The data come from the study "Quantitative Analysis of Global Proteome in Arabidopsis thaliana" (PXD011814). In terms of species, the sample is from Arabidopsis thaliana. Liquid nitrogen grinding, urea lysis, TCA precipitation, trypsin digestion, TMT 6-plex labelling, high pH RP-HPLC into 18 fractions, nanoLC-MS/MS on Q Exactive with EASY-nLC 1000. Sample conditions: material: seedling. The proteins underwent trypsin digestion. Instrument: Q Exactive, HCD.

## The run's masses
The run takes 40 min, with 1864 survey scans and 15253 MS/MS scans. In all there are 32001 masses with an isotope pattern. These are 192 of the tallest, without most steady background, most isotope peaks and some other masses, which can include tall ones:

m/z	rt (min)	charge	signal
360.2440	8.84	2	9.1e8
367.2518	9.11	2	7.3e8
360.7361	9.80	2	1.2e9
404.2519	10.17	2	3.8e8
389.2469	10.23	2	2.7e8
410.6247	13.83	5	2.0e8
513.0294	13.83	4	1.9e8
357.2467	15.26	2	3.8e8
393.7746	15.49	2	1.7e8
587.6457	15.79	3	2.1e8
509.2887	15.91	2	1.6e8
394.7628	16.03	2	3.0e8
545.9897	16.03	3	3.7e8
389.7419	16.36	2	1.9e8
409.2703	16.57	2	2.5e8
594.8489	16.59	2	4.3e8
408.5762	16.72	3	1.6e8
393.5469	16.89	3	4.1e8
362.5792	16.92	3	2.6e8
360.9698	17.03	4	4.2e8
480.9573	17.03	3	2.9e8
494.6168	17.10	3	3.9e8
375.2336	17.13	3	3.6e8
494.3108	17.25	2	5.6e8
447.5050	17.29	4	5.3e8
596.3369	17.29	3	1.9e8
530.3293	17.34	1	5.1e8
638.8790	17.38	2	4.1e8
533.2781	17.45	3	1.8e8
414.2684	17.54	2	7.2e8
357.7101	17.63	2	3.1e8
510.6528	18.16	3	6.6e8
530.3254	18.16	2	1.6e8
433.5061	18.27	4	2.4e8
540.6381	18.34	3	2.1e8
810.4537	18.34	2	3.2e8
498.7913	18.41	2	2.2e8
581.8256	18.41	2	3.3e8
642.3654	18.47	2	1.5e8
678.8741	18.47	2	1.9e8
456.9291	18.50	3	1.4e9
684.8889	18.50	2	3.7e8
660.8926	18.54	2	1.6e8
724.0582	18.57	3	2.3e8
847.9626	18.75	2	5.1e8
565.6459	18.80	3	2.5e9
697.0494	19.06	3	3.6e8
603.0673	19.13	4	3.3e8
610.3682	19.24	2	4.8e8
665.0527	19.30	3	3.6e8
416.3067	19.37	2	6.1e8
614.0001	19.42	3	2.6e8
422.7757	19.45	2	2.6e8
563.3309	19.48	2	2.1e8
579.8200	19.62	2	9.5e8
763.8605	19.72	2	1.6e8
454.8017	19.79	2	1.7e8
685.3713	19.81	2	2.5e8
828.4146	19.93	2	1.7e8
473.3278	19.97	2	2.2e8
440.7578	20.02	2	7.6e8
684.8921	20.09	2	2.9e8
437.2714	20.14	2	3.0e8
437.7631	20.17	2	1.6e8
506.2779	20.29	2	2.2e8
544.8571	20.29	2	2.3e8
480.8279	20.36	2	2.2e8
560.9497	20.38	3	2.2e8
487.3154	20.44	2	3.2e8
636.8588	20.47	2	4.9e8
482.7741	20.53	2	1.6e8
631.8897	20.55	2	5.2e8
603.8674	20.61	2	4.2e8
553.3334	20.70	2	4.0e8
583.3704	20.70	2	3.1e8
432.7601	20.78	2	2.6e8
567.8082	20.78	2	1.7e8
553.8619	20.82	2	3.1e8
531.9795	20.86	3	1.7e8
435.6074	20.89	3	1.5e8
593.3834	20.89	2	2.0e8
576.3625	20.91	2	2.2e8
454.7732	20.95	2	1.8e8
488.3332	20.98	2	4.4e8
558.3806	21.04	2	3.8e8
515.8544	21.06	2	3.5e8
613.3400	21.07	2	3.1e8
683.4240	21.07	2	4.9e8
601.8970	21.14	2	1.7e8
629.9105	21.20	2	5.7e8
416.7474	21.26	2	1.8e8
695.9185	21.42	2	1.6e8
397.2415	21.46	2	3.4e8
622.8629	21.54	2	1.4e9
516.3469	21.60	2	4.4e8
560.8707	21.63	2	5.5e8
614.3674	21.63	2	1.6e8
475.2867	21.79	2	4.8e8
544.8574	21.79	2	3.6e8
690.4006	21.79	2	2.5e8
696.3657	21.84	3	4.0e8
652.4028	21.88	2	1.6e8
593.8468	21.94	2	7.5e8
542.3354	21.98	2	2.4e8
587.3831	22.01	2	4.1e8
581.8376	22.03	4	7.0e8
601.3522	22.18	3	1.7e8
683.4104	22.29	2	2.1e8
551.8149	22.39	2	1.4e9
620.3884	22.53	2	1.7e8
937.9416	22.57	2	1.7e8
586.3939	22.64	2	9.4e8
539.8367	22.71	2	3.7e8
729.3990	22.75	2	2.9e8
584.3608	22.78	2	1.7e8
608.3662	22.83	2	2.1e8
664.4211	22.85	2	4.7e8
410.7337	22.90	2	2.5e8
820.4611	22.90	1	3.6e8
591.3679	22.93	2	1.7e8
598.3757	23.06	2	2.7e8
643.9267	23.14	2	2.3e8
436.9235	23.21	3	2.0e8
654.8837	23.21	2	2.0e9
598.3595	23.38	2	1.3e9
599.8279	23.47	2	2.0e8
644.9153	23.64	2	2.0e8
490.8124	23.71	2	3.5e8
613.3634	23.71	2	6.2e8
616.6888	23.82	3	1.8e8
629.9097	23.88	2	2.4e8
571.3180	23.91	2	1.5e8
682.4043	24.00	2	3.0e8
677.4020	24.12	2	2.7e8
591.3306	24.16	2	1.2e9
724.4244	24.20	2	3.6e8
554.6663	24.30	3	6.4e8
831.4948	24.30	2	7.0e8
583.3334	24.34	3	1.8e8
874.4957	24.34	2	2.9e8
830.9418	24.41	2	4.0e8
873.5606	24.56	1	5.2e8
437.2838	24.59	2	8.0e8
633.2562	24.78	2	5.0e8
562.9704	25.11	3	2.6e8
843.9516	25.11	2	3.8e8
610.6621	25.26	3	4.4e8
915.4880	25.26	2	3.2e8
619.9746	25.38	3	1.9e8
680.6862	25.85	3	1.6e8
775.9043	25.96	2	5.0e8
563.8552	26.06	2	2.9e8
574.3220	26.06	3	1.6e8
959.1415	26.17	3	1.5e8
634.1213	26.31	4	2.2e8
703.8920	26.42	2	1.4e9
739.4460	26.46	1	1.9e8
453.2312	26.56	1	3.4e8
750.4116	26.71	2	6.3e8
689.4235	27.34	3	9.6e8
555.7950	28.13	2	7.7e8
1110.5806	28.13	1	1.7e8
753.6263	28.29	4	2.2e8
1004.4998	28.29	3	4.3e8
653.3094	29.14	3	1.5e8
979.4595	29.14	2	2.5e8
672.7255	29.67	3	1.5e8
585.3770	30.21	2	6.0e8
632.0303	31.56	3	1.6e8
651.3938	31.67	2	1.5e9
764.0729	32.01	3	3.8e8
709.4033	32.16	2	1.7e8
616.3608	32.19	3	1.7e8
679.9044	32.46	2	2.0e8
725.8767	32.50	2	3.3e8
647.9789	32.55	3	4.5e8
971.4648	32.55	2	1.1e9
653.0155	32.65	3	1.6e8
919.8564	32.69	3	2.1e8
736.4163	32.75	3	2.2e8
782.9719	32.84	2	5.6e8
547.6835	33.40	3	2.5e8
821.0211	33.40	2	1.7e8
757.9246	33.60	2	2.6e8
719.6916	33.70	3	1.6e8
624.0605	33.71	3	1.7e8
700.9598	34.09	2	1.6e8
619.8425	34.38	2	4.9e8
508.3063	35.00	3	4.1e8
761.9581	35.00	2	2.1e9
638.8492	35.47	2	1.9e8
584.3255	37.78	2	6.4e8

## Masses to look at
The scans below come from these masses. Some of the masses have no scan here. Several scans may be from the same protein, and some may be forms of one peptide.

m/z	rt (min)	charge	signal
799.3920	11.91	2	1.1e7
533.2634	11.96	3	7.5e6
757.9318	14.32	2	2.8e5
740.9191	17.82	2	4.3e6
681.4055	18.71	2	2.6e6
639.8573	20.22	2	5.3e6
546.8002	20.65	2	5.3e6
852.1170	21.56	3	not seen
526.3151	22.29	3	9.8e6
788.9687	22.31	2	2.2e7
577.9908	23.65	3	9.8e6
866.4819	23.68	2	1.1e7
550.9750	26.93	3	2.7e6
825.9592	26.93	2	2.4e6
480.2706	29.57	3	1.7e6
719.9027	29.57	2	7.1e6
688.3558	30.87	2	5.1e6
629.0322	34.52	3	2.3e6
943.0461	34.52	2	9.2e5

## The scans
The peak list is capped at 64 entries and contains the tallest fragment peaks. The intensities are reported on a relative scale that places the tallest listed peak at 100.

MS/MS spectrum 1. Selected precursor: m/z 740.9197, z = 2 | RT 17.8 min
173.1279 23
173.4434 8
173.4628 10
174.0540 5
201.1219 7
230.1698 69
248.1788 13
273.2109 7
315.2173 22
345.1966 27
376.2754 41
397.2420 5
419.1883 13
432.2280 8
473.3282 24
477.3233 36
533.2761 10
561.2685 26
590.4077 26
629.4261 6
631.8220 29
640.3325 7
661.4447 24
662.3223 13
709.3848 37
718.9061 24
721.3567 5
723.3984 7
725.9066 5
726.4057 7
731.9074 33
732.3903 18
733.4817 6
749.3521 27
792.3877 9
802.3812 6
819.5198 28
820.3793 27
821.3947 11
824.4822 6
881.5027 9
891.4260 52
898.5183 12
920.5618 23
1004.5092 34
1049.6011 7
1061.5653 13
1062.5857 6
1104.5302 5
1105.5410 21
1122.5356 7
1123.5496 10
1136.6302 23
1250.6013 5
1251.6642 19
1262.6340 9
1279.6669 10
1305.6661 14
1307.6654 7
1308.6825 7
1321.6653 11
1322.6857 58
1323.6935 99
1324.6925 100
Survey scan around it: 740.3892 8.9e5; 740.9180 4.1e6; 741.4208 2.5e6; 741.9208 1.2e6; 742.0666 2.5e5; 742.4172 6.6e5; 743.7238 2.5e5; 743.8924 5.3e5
Proposed sequence: [TMT6plex]-DSETSAALTK[TMT6plex] - 0.99
Protein: Glucose-6-phosphate 1-dehydrogenase 2, chloroplastic (G6PD2, Q9FY99)
Fragment assignments: 230.17 -> tag ion; 345.20 -> b1; 376.28 -> y1; 432.23 -> b2; 477.32 -> y2; 533.28 -> a3; 561.27 -> b3; 590.41 -> y3; 661.44 -> y4; 662.32 -> b4; 721.36 -> a5; 731.91 -> precursor-H2O(2+); 749.35 -> b5; 802.38 -> b6-H2O; 819.52 -> y6; 891.43 -> b7; 920.56 -> y7; 1004.51 -> b8; 1049.60 -> y8; 1136.63 -> y9

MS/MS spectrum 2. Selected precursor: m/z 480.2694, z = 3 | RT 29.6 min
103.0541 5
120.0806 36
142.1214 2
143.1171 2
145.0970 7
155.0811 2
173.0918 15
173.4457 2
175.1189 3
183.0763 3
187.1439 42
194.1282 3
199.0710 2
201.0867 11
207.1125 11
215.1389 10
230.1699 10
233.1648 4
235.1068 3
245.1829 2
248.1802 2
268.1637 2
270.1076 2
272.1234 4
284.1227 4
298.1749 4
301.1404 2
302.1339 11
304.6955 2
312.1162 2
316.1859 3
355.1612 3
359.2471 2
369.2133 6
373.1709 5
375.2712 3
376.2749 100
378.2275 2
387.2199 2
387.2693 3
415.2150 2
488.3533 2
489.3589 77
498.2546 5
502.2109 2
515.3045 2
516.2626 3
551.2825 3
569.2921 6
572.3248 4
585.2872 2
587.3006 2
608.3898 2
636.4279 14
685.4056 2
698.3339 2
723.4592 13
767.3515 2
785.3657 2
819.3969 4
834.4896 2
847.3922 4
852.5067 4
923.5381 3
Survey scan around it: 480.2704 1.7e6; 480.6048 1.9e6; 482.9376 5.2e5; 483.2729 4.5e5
Proposed sequence: TLTAEAESFLK[TMT6plex] - 0.99
Protein: ATP synthase subunit alpha, chloroplastic (atpA, P56757)
Fragment assignments: 120.08 -> F immonium; 145.10 -> internal-TA-CO; 155.08 -> internal-TA-H2O; 173.09 -> internal-TA; 183.08 -> internal-AE-H2O; 187.14 -> a2; 201.09 -> internal-AE; 207.11 -> internal-SF-CO; 215.14 -> b2; 230.17 -> tag ion; 235.11 -> internal-SF; 245.18 -> y2(2+); 272.12 -> internal-AEA; 284.12 -> internal-TAE-H2O; 298.17 -> b3-H2O; 302.13 -> internal-TAE; 316.19 -> b3; 359.25 -> y1-NH3; 369.21 -> b4-H2O; 373.17 -> internal-TAEA; 376.27 -> y1; 387.22 -> b4; 415.22 -> internal-LTAE; 489.36 -> y2; 498.25 -> b5-H2O; 516.26 -> b5; 569.29 -> b6-H2O; 587.30 -> b6; 636.43 -> y3; 698.33 -> b7-H2O; 723.46 -> y4; 785.37 -> b8-H2O; 834.49 -> y5-H2O; 852.51 -> y5; 923.54 -> y6

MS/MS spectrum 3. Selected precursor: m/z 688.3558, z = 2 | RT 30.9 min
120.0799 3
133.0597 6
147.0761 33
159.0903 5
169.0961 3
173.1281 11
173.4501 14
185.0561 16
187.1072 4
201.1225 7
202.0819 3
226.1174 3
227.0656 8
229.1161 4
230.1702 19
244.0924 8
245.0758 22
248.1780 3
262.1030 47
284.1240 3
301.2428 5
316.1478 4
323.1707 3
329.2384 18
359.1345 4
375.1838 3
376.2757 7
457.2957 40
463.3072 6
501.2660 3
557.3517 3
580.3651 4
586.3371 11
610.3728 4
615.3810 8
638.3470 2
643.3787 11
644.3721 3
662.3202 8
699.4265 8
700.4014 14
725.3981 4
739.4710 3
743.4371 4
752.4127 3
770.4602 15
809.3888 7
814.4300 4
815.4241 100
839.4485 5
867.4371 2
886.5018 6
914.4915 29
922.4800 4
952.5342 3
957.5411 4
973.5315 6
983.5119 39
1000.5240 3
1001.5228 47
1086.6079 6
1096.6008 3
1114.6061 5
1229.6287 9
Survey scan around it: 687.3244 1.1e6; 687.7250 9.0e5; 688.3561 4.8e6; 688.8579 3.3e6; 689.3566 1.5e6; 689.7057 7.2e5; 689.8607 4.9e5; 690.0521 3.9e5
Proposed sequence: [TMT6plex]-VQWGDVSIDQ - 0.99
Protein: Glucose-6-phosphate 1-dehydrogenase 2, chloroplastic (G6PD2, Q9FY99)
Fragment assignments: 147.08 -> y1; 159.09 -> W immonium; 169.10 -> internal-VS-H2O; 173.13 -> internal-SI-CO; 187.11 -> internal-VS; 201.12 -> internal-SI; 229.12 -> internal-ID; 230.17 -> tag ion; 244.09 -> y2-H2O; 245.08 -> y2-NH3; 262.10 -> y2; 301.24 -> a1; 316.15 -> internal-SID; 329.24 -> b1; 359.13 -> internal-WGD; 375.18 -> y3; 457.30 -> b2; 615.38 -> a3; 643.38 -> b3; 700.40 -> b4; 815.42 -> b5; 886.50 -> a6; 914.49 -> b6; 973.53 -> a7; 983.51 -> b7-H2O; 1001.52 -> b7; 1086.61 -> a8; 1096.60 -> b8-H2O; 1114.61 -> b8; 1229.63 -> b9

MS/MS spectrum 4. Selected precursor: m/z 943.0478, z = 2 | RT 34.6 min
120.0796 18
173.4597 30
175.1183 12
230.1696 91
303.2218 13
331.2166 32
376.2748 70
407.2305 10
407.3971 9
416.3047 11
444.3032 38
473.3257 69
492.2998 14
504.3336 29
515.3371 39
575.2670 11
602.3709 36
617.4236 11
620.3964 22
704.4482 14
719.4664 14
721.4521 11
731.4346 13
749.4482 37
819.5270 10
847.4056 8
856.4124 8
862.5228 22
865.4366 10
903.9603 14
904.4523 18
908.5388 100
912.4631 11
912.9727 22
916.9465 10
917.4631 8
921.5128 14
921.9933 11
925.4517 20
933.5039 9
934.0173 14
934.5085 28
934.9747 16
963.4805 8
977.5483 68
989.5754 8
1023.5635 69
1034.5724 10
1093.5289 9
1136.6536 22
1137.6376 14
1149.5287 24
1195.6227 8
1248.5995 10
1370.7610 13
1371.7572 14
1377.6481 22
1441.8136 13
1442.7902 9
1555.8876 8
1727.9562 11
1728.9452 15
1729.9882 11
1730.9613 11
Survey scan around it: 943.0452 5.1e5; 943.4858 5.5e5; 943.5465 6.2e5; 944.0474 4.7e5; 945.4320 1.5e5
Proposed sequence: [TMT6plex]-TLASFLN[Deamidated]GFSLQK[TMT6plex] - 0.99
Protein: Protein ACTIVITY OF BC1 COMPLEX KINASE 1, chloroplastic (ABC1K1, Q8RWG1)
Fragment assignments: 120.08 -> F immonium; 230.17 -> tag ion; 303.22 -> a1; 331.22 -> b1; 376.27 -> y1; 416.30 -> a2; 444.30 -> b2; 504.33 -> y2; 515.34 -> b3; 602.37 -> b4; 617.42 -> y3; 704.45 -> y4; 731.43 -> b5-H2O; 749.45 -> b5; 862.52 -> b6; 908.54 -> y6; 977.55 -> b7; 1023.56 -> y7; 1034.57 -> b8; 1136.65 -> y8; 1370.76 -> y10; 1371.76 -> y10 isotope

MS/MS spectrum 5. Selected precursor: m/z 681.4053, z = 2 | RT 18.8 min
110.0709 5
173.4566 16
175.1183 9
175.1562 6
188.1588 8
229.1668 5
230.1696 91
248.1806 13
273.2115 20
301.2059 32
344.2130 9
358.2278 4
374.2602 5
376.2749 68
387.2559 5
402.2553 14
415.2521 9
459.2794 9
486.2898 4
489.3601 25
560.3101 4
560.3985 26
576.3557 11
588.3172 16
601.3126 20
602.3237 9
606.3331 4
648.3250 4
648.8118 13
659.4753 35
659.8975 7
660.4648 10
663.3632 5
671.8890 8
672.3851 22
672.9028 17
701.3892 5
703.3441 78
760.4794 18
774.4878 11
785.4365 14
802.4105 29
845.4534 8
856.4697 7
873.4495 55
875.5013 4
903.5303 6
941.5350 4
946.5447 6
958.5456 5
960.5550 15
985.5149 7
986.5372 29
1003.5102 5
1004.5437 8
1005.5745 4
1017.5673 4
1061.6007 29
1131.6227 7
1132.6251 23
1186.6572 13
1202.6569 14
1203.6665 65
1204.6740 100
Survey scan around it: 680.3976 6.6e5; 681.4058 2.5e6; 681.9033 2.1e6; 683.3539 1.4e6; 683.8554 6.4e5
Proposed sequence: [TMT6plex]-ATGEDVAIK[TMT6plex] - 0.99
Protein: Protein ACTIVITY OF BC1 COMPLEX KINASE 1, chloroplastic (ABC1K1, Q8RWG1)
Fragment assignments: 230.17 -> tag ion; 273.21 -> a1; 301.21 -> b1; 374.26 -> a2; 376.27 -> y1; 402.26 -> b2; 459.28 -> b3; 489.36 -> y2; 560.40 -> y3; 588.32 -> b4; 659.48 -> y4; 672.90 -> precursor-NH3(2+); 703.34 -> b5; 774.49 -> y5; 802.41 -> b6; 845.45 -> a7; 873.45 -> b7; 903.53 -> y6; 960.56 -> y7; 986.54 -> b8; 1061.60 -> y8

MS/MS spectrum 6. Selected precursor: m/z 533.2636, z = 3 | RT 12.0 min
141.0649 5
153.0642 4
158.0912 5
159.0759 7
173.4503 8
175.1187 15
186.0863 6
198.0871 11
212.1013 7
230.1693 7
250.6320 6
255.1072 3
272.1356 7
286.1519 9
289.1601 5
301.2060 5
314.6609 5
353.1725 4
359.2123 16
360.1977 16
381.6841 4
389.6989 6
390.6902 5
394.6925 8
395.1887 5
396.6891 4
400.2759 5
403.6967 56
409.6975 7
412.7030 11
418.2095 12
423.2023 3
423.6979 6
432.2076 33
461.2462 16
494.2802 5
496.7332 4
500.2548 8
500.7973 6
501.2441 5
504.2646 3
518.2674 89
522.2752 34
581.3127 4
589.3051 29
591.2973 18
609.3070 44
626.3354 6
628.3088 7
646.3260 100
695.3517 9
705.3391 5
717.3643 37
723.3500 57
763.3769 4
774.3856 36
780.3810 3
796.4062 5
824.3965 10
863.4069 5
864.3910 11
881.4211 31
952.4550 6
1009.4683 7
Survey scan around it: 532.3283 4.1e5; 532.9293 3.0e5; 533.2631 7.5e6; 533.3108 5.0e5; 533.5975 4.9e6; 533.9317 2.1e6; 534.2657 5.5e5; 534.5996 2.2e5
Proposed sequence: [TMT6plex]-EYSNTGAGAGTANR - 0.99
Protein: Pectinesterase/pectinesterase inhibitor 3 (PME3, O49006)
Fragment assignments: 141.06 -> internal-TG-H2O; 158.09 -> y1-NH3; 159.08 -> internal-TG; 175.12 -> y1; 186.09 -> internal-AN; 230.17 -> tag ion; 250.63 -> y5-H2O(2+); 272.14 -> y2-NH3; 286.15 -> y6-H2O(2+); 289.16 -> y2; 314.66 -> y7-H2O(2+); 359.21 -> b1; 360.20 -> y3; 461.25 -> y4; 494.28 -> a2; 500.25 -> y5-H2O; 501.24 -> y5-NH3; 504.26 -> b2-H2O; 518.27 -> y5; 522.28 -> b2; 581.31 -> a3; 589.31 -> y6; 591.30 -> b3-H2O; 609.31 -> b3; 628.31 -> y7-H2O; 646.33 -> y7; 695.35 -> a4; 705.34 -> b4-H2O; 717.36 -> y8; 723.35 -> b4; 774.39 -> y9; 796.41 -> a5; 824.40 -> b5; 863.41 -> b6-H2O; 864.39 -> b6-NH3; 881.42 -> b6; 952.46 -> b7; 1009.47 -> b8

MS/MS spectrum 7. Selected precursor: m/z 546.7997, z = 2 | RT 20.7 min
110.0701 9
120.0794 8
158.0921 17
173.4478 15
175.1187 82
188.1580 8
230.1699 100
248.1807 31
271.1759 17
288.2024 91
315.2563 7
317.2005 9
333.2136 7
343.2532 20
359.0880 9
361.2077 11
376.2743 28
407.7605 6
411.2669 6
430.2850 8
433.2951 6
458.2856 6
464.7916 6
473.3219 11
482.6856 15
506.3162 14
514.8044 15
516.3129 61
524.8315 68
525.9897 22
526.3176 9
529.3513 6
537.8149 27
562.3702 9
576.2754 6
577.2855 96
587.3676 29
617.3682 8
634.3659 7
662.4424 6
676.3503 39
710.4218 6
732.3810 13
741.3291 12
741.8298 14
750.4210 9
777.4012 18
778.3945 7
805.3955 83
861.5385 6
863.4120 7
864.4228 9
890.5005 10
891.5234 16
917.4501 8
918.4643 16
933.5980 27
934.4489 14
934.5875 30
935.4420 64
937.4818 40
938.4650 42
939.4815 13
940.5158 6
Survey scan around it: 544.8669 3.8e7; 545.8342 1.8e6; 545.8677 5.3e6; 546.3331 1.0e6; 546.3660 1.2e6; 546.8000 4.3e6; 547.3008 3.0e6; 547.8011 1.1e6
Proposed sequence: [TMT6plex]-MTDVELR - 0.95
Protein: Glucose-6-phosphate 1-dehydrogenase 2, chloroplastic (G6PD2, Q9FY99)
Fragment assignments: 158.09 -> y1-NH3; 175.12 -> y1; 230.17 -> tag ion; 271.18 -> y2-NH3; 288.20 -> y2; 333.21 -> a1; 361.21 -> b1; 516.31 -> y4; 577.29 -> b3; 676.35 -> b4; 732.38 -> y6; 777.40 -> a5; 805.40 -> b5; 918.46 -> b6

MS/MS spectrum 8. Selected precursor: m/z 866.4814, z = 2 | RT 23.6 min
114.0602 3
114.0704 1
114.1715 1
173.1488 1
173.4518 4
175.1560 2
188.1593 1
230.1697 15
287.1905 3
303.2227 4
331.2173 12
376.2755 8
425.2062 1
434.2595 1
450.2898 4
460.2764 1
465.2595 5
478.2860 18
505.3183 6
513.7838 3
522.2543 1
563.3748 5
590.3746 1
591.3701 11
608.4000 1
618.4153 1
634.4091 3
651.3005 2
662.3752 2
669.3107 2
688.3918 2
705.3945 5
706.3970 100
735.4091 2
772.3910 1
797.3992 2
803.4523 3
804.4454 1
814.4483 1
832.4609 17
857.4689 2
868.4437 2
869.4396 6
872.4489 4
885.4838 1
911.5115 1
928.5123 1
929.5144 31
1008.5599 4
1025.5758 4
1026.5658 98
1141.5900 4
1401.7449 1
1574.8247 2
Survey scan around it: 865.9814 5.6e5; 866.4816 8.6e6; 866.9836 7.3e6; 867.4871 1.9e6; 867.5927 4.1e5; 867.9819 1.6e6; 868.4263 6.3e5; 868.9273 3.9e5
Proposed sequence: [TMT6plex]-TFIDPPPTEEK[TMT6plex] - 0.99
Protein: Cytochrome b-c1 complex subunit 10, mitochondrial (UCRY, Q94K78)
Fragment assignments: 230.17 -> tag ion; 303.22 -> a1; 331.22 -> b1; 376.28 -> y1; 425.21 -> internal-PPTE; 450.29 -> a2; 460.28 -> b2-H2O; 465.26 -> y6(2+); 478.29 -> b2; 505.32 -> y2; 513.78 -> y7(2+); 522.25 -> internal-PPPTE; 563.37 -> a3; 591.37 -> b3; 651.30 -> internal-PPPTEE; 688.39 -> b4-H2O; 706.40 -> b4; 735.41 -> y4; 803.45 -> b5; 814.45 -> y5-H2O; 832.46 -> y5; 857.47 -> precursor-H2O(2+); 911.51 -> y6-H2O; 929.51 -> y6; 1008.56 -> y7-H2O; 1026.57 -> y7; 1141.59 -> y8; 1401.74 -> y10

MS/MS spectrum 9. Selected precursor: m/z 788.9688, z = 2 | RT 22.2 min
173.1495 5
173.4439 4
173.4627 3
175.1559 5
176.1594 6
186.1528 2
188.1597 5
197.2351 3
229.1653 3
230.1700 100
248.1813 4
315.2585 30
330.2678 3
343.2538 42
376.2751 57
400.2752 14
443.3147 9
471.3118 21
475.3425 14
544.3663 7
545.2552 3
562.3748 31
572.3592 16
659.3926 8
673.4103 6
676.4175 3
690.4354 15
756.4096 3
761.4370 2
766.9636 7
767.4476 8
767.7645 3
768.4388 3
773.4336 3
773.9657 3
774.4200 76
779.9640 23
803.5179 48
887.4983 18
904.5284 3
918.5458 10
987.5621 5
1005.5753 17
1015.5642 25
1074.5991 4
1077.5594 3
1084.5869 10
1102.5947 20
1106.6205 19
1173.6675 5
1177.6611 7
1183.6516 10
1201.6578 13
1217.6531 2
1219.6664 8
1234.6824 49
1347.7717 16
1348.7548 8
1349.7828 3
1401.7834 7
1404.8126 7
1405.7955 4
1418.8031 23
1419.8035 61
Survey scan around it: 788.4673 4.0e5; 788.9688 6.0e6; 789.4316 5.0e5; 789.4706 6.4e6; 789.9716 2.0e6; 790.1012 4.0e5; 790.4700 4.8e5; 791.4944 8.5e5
Proposed sequence: [TMT6plex]-IGATSDLQSVK[TMT6plex] - 0.99
Protein: Pectinesterase/pectinesterase inhibitor 3 (PME3, O49006)
Fragment assignments: 230.17 -> tag ion; 315.26 -> a1; 343.25 -> b1; 376.28 -> y1; 400.28 -> b2; 443.31 -> a3; 471.31 -> b3; 475.34 -> y2; 544.37 -> y3-H2O; 562.37 -> y3; 572.36 -> b4; 659.39 -> b5; 673.41 -> y4-NH3; 690.44 -> y4; 756.41 -> b6-H2O; 774.42 -> b6; 779.96 -> precursor-H2O(2+); 803.52 -> y5; 887.50 -> b7; 918.55 -> y6; 987.56 -> y7-H2O; 1005.58 -> y7; 1015.56 -> b8; 1074.60 -> a9; 1084.59 -> b9-H2O; 1102.59 -> b9; 1106.62 -> y8; 1173.67 -> a10; 1177.66 -> y9; 1183.65 -> b10-H2O; 1201.66 -> b10; 1217.65 -> y10-NH3; 1234.68 -> y10

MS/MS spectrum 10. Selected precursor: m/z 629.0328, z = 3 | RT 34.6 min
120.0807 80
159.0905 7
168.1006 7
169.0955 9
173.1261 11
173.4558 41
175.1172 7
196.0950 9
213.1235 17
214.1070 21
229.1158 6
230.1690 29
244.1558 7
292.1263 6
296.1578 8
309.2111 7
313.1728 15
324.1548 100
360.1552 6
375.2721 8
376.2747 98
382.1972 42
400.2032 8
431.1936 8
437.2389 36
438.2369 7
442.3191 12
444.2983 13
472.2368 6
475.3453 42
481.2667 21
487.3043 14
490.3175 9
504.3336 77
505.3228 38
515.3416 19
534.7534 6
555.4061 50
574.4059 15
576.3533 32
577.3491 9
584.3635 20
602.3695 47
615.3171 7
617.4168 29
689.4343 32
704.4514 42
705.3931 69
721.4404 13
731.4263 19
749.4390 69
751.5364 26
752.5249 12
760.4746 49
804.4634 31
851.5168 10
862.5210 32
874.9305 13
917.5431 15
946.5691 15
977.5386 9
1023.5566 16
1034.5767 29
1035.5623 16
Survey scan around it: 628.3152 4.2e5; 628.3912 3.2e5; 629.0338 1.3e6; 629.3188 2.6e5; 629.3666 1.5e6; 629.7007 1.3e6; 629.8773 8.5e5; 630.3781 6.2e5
Same neutral mass as scan 4, in a different charge state and at about the same time. Recurring here: scan 4's b6, b7, b8, y1, y2, y3, y4 and y7.
Proposed sequence: [TMT6plex]-TLASFLN[Deamidated]GFSLQK[TMT6plex] - 0.98
Protein: Protein ACTIVITY OF BC1 COMPLEX KINASE 1, chloroplastic (ABC1K1, Q8RWG1)
Fragment assignments: 120.08 -> F immonium; 229.12 -> internal-LN[Deamidated]; 230.17 -> tag ion; 244.16 -> y2-NH3(2+); 292.13 -> internal-GFS; 309.21 -> y3(2+); 376.27 -> y1; 444.30 -> b2; 481.27 -> y11(3+); 487.30 -> y2-NH3; 504.33 -> y2; 515.34 -> b3; 584.36 -> b4-H2O; 602.37 -> b4; 617.42 -> y3; 704.45 -> y4; 721.44 -> a5; 731.43 -> b5-H2O; 749.44 -> b5; 851.52 -> y5; 862.52 -> b6; 977.54 -> b7; 1023.56 -> y7; 1034.58 -> b8

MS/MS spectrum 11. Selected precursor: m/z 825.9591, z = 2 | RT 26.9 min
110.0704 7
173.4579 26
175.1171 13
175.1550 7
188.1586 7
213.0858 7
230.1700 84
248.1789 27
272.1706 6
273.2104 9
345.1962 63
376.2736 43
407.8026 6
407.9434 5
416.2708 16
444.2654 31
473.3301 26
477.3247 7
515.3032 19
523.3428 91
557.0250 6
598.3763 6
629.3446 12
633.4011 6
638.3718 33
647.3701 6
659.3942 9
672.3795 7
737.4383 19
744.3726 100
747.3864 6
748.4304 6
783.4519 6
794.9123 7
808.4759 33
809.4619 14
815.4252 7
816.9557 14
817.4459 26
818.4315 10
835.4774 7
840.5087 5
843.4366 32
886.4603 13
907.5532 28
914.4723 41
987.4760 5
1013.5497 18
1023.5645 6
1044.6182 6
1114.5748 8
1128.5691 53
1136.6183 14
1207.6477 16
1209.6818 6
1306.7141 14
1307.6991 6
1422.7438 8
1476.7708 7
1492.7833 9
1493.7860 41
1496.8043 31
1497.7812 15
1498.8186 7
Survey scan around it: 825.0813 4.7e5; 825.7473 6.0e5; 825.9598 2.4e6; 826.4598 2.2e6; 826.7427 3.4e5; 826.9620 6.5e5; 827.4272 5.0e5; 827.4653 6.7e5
Proposed sequence: [TMT6plex]-DVANDVAVDFK[TMT6plex] - 0.99
Protein: hypothetical protein (AT9943_LOCUS6093, A0A7G2E7W8)
Fragment assignments: 230.17 -> tag ion; 345.20 -> b1; 376.27 -> y1; 416.27 -> a2; 444.27 -> b2; 515.30 -> b3; 523.34 -> y2; 629.34 -> b4; 638.37 -> y3; 737.44 -> y4; 744.37 -> b5; 808.48 -> y5; 816.96 -> precursor-H2O(2+); 817.45 -> precursor-NH3(2+); 843.44 -> b6; 907.55 -> y6; 914.47 -> b7; 1013.55 -> b8; 1128.57 -> b9; 1136.62 -> y8; 1207.65 -> y9; 1306.71 -> y10

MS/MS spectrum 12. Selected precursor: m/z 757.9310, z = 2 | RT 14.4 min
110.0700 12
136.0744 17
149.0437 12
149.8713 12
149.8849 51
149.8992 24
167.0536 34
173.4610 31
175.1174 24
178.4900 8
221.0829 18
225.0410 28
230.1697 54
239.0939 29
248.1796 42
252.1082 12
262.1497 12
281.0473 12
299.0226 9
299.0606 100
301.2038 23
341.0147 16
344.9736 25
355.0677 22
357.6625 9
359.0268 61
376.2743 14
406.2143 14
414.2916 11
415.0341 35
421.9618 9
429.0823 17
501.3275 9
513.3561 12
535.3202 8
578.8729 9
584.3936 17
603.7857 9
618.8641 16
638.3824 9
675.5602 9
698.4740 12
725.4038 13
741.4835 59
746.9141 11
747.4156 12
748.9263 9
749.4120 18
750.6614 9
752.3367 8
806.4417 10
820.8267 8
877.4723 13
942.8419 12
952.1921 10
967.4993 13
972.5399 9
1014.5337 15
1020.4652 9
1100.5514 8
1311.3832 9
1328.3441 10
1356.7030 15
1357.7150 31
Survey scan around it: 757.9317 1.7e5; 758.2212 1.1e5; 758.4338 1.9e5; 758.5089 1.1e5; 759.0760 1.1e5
Proposed sequence: [TMT6plex]-ALSHAEEATK[TMT6plex] - 0.90
Protein: Putative WEB family protein At1g65010, chloroplastic (At1g65010, F4I8B9) (or a close relative)
Fragment assignments: 110.07 -> H immonium; 230.17 -> tag ion; 301.20 -> b1; 376.27 -> y1; 414.29 -> b2; 501.33 -> b3; 638.38 -> b4; 748.93 -> precursor-H2O(2+); 749.41 -> precursor-NH3(2+); 806.44 -> y5; 877.47 -> y6; 967.50 -> b7; 1014.53 -> y7

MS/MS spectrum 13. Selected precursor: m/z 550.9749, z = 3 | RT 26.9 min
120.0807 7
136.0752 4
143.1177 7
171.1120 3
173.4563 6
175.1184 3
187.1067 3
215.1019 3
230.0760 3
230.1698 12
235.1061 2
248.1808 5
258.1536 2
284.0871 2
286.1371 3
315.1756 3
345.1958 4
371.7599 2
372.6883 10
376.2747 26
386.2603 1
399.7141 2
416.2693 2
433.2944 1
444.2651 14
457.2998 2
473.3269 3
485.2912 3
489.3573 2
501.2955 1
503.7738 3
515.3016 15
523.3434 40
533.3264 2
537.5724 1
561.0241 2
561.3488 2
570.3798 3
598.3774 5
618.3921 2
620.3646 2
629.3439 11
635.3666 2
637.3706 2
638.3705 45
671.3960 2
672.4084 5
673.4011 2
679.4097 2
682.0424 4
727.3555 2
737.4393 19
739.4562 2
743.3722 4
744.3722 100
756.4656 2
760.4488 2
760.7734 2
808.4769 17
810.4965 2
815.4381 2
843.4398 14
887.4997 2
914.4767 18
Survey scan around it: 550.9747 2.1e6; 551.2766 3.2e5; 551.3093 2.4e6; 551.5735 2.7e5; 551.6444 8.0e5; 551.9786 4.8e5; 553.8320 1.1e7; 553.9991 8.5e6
The same neutral mass as scan 11, at another charge and at about the same time. The peaks in common include that scan's b5, b6, b7, y1, y2, y3, y4 and y5.
Proposed sequence: [TMT6plex]-DVANDVAVDFK[TMT6plex] - 0.99
Protein: hypothetical protein (AT9943_LOCUS6093, A0A7G2E7W8)
Fragment assignments: 120.08 -> F immonium; 143.12 -> internal-VA-CO; 171.11 -> internal-VA; 187.11 -> internal-DV-CO; 215.10 -> internal-DV; 230.08 -> internal-ND; 230.17 -> tag ion; 286.14 -> internal-DVA; 345.20 -> b1; 376.27 -> y1; 416.27 -> a2; 444.27 -> b2; 515.30 -> b3; 523.34 -> y2; 620.36 -> y3-H2O; 629.34 -> b4; 638.37 -> y3; 737.44 -> y4; 744.37 -> b5; 808.48 -> y5; 843.44 -> b6; 914.48 -> b7

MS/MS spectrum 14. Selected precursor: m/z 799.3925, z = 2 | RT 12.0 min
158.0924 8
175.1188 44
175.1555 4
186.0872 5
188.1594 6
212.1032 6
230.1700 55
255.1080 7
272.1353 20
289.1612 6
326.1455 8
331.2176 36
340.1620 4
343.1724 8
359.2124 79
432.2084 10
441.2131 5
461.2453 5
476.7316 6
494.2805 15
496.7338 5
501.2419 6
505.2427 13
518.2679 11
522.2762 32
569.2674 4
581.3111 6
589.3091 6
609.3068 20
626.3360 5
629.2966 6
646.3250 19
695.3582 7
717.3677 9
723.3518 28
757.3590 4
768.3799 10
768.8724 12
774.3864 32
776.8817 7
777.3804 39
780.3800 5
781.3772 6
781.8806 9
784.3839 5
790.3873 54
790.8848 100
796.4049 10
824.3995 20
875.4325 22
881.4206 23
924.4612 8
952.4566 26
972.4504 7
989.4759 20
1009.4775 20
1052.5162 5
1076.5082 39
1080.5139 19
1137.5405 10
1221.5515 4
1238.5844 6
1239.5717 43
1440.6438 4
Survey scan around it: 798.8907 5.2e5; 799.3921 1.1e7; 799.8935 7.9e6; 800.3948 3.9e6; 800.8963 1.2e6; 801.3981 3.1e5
The same neutral mass as scan 6, at another charge and at about the same time. Shared peaks include scan 6's y1, y2, y4, y5, y6, y7, y8 and y9.
Proposed sequence: [TMT6plex]-EYSNTGAGAGTANR - 0.99
Protein: Pectinesterase/pectinesterase inhibitor 3 (PME3, O49006)
Fragment assignments: 158.09 -> y1-NH3; 175.12 -> y1; 186.09 -> internal-AN; 230.17 -> tag ion; 272.14 -> y2-NH3; 289.16 -> y2; 331.22 -> a1; 343.17 -> y3-NH3; 359.21 -> b1; 461.25 -> y4; 494.28 -> a2; 501.24 -> y5-NH3; 518.27 -> y5; 522.28 -> b2; 581.31 -> a3; 589.31 -> y6; 609.31 -> b3; 629.30 -> y7-NH3; 646.33 -> y7; 695.36 -> a4; 717.37 -> y8; 723.35 -> b4; 757.36 -> y9-NH3; 774.39 -> y9; 790.39 -> precursor-H2O(2+); 790.88 -> precursor-NH3(2+); 796.40 -> a5; 824.40 -> b5; 875.43 -> y10; 881.42 -> b6; 924.46 -> a7; 952.46 -> b7; 972.45 -> y11-NH3; 989.48 -> y11; 1009.48 -> b8; 1052.52 -> a9; 1076.51 -> y12; 1080.51 -> b9; 1137.54 -> b10; 1221.55 -> b11-NH3; 1238.58 -> b11; 1239.57 -> y13

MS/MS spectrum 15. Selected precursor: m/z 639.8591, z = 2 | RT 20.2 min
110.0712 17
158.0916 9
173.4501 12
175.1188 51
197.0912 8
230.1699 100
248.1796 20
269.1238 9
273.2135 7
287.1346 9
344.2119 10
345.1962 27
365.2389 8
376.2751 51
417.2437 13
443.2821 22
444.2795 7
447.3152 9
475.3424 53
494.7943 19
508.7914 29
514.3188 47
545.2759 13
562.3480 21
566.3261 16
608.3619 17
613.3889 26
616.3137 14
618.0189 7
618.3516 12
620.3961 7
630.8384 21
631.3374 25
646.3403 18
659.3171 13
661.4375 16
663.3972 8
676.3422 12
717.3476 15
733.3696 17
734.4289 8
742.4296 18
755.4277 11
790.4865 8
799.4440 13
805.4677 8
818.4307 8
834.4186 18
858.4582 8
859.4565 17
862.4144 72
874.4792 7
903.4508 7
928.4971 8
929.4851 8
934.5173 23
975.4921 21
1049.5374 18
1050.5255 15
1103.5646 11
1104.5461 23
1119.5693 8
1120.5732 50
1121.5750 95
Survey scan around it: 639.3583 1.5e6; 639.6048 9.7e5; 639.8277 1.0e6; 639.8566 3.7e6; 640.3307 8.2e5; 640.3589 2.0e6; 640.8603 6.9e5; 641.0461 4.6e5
Proposed sequence: [TMT6plex]-DAEATWK[TMT6plex] - 0.95
Protein: ER membrane protein complex subunit 4 (AT9943_LOCUS18832, A0A7G2F9S3)
Fragment assignments: 230.17 -> tag ion; 345.20 -> b1; 376.28 -> y1; 545.28 -> b3; 562.35 -> y2; 616.31 -> b4; 631.34 -> precursor-NH3(2+); 663.40 -> y3; 717.35 -> b5; 734.43 -> y4; 903.45 -> b6; 934.52 -> y6

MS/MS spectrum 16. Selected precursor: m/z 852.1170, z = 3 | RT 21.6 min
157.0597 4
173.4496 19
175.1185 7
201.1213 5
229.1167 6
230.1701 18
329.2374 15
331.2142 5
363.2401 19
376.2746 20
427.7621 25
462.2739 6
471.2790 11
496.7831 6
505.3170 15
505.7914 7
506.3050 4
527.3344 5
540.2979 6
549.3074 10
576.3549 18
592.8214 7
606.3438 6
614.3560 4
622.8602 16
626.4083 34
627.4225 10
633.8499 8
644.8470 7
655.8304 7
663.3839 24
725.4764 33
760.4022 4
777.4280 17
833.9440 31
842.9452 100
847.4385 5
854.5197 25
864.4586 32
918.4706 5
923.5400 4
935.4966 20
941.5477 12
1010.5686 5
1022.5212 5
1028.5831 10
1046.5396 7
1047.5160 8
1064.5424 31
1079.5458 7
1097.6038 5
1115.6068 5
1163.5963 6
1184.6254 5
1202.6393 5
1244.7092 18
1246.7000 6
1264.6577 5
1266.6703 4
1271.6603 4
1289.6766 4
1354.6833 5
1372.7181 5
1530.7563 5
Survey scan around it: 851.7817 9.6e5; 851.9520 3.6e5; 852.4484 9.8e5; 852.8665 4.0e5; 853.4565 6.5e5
Proposed sequence: [TMT6plex]-VPTVVESSSSSTVEASNSAEK[TMT6plex] with an M+1 precursor - 0.99
Protein: DEAD-box ATP-dependent RNA helicase 38 (RH38, Q93ZG7)
Fragment assignments: 201.12 -> internal-TV; 229.12 -> internal-VE; 230.17 -> tag ion; 329.24 -> b1; 376.27 -> y1; 505.32 -> y2; 527.33 -> b3; 576.35 -> y3; 626.41 -> b4; 663.38 -> y4; 725.48 -> b5; 760.40 -> y5-NH3; 777.43 -> y5; 847.44 -> y6-NH3; 854.52 -> b6; 864.46 -> y6; 918.47 -> y7-NH3; 923.54 -> b7-H2O; 935.50 -> y7; 941.55 -> b7; 1010.57 -> b8-H2O; 1028.58 -> b8; 1046.54 -> y8-H2O; 1047.52 -> y8-NH3; 1064.54 -> y8; 1097.60 -> b9-H2O; 1115.61 -> b9; 1163.60 -> y9; 1184.63 -> b10-H2O; 1202.64 -> b10; 1264.66 -> y10; 1271.66 -> b11-H2O; 1289.68 -> b11; 1372.72 -> b12-H2O

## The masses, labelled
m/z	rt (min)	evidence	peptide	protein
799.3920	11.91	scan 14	[TMT6plex]-EYSNTGAGAGTANR	PME3
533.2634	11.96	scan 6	[TMT6plex]-EYSNTGAGAGTANR	PME3
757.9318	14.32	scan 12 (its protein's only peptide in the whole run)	[TMT6plex]-ALSHAEEATK[TMT6plex]	At1g65010 (or a close relative) (rests on one peptide)
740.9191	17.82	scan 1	[TMT6plex]-DSETSAALTK[TMT6plex]	G6PD2
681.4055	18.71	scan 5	[TMT6plex]-ATGEDVAIK[TMT6plex]	ABC1K1
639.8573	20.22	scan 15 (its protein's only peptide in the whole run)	[TMT6plex]-DAEATWK[TMT6plex]	ER membrane protein complex subunit 4 (A0A7G2F9S3) (rests on one peptide)
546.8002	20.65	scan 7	[TMT6plex]-MTDVELR	G6PD2
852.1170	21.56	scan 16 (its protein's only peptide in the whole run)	[TMT6plex]-VPTVVESSSSSTVEASNSAEK[TMT6plex] with an M+1 precursor	RH38 (rests on one peptide)
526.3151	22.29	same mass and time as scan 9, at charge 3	[TMT6plex]-IGATSDLQSVK[TMT6plex]	PME3
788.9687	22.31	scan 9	[TMT6plex]-IGATSDLQSVK[TMT6plex]	PME3
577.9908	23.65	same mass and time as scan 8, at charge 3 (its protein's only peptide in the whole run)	[TMT6plex]-TFIDPPPTEEK[TMT6plex]	UCRY (rests on one peptide)
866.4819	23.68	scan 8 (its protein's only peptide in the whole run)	[TMT6plex]-TFIDPPPTEEK[TMT6plex]	UCRY (rests on one peptide)
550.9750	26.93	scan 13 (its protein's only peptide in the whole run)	[TMT6plex]-DVANDVAVDFK[TMT6plex]	hypothetical protein (A0A7G2E7W8) (rests on one peptide)
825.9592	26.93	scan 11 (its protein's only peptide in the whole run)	[TMT6plex]-DVANDVAVDFK[TMT6plex]	hypothetical protein (A0A7G2E7W8) (rests on one peptide)
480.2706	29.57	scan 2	TLTAEAESFLK[TMT6plex]	atpA
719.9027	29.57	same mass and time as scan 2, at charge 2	TLTAEAESFLK[TMT6plex]	atpA
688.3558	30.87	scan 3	[TMT6plex]-VQWGDVSIDQ	G6PD2
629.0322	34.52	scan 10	[TMT6plex]-TLASFLN[Deamidated]GFSLQK[TMT6plex]	ABC1K1
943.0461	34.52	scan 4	[TMT6plex]-TLASFLN[Deamidated]GFSLQK[TMT6plex]	ABC1K1

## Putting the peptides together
- Scans 1, 3 and 7: 3 peptides of Glucose-6-phosphate 1-dehydrogenase 2, chloroplastic (G6PD2, Q9FY99). These scans cover residues 153-159, 258-267 and 587-596 of its 596 residues.
- Scans 4, 5 and 10: 2 peptides of Protein ACTIVITY OF BC1 COMPLEX KINASE 1, chloroplastic (ABC1K1, Q8RWG1). These scans cover residues 257-265 and 284-296 of its 682 residues.
- Scans 6, 9 and 14: 2 peptides of Pectinesterase/pectinesterase inhibitor 3 (PME3, O49006). These scans cover residues 479-489 and 538-551 of its 592 residues.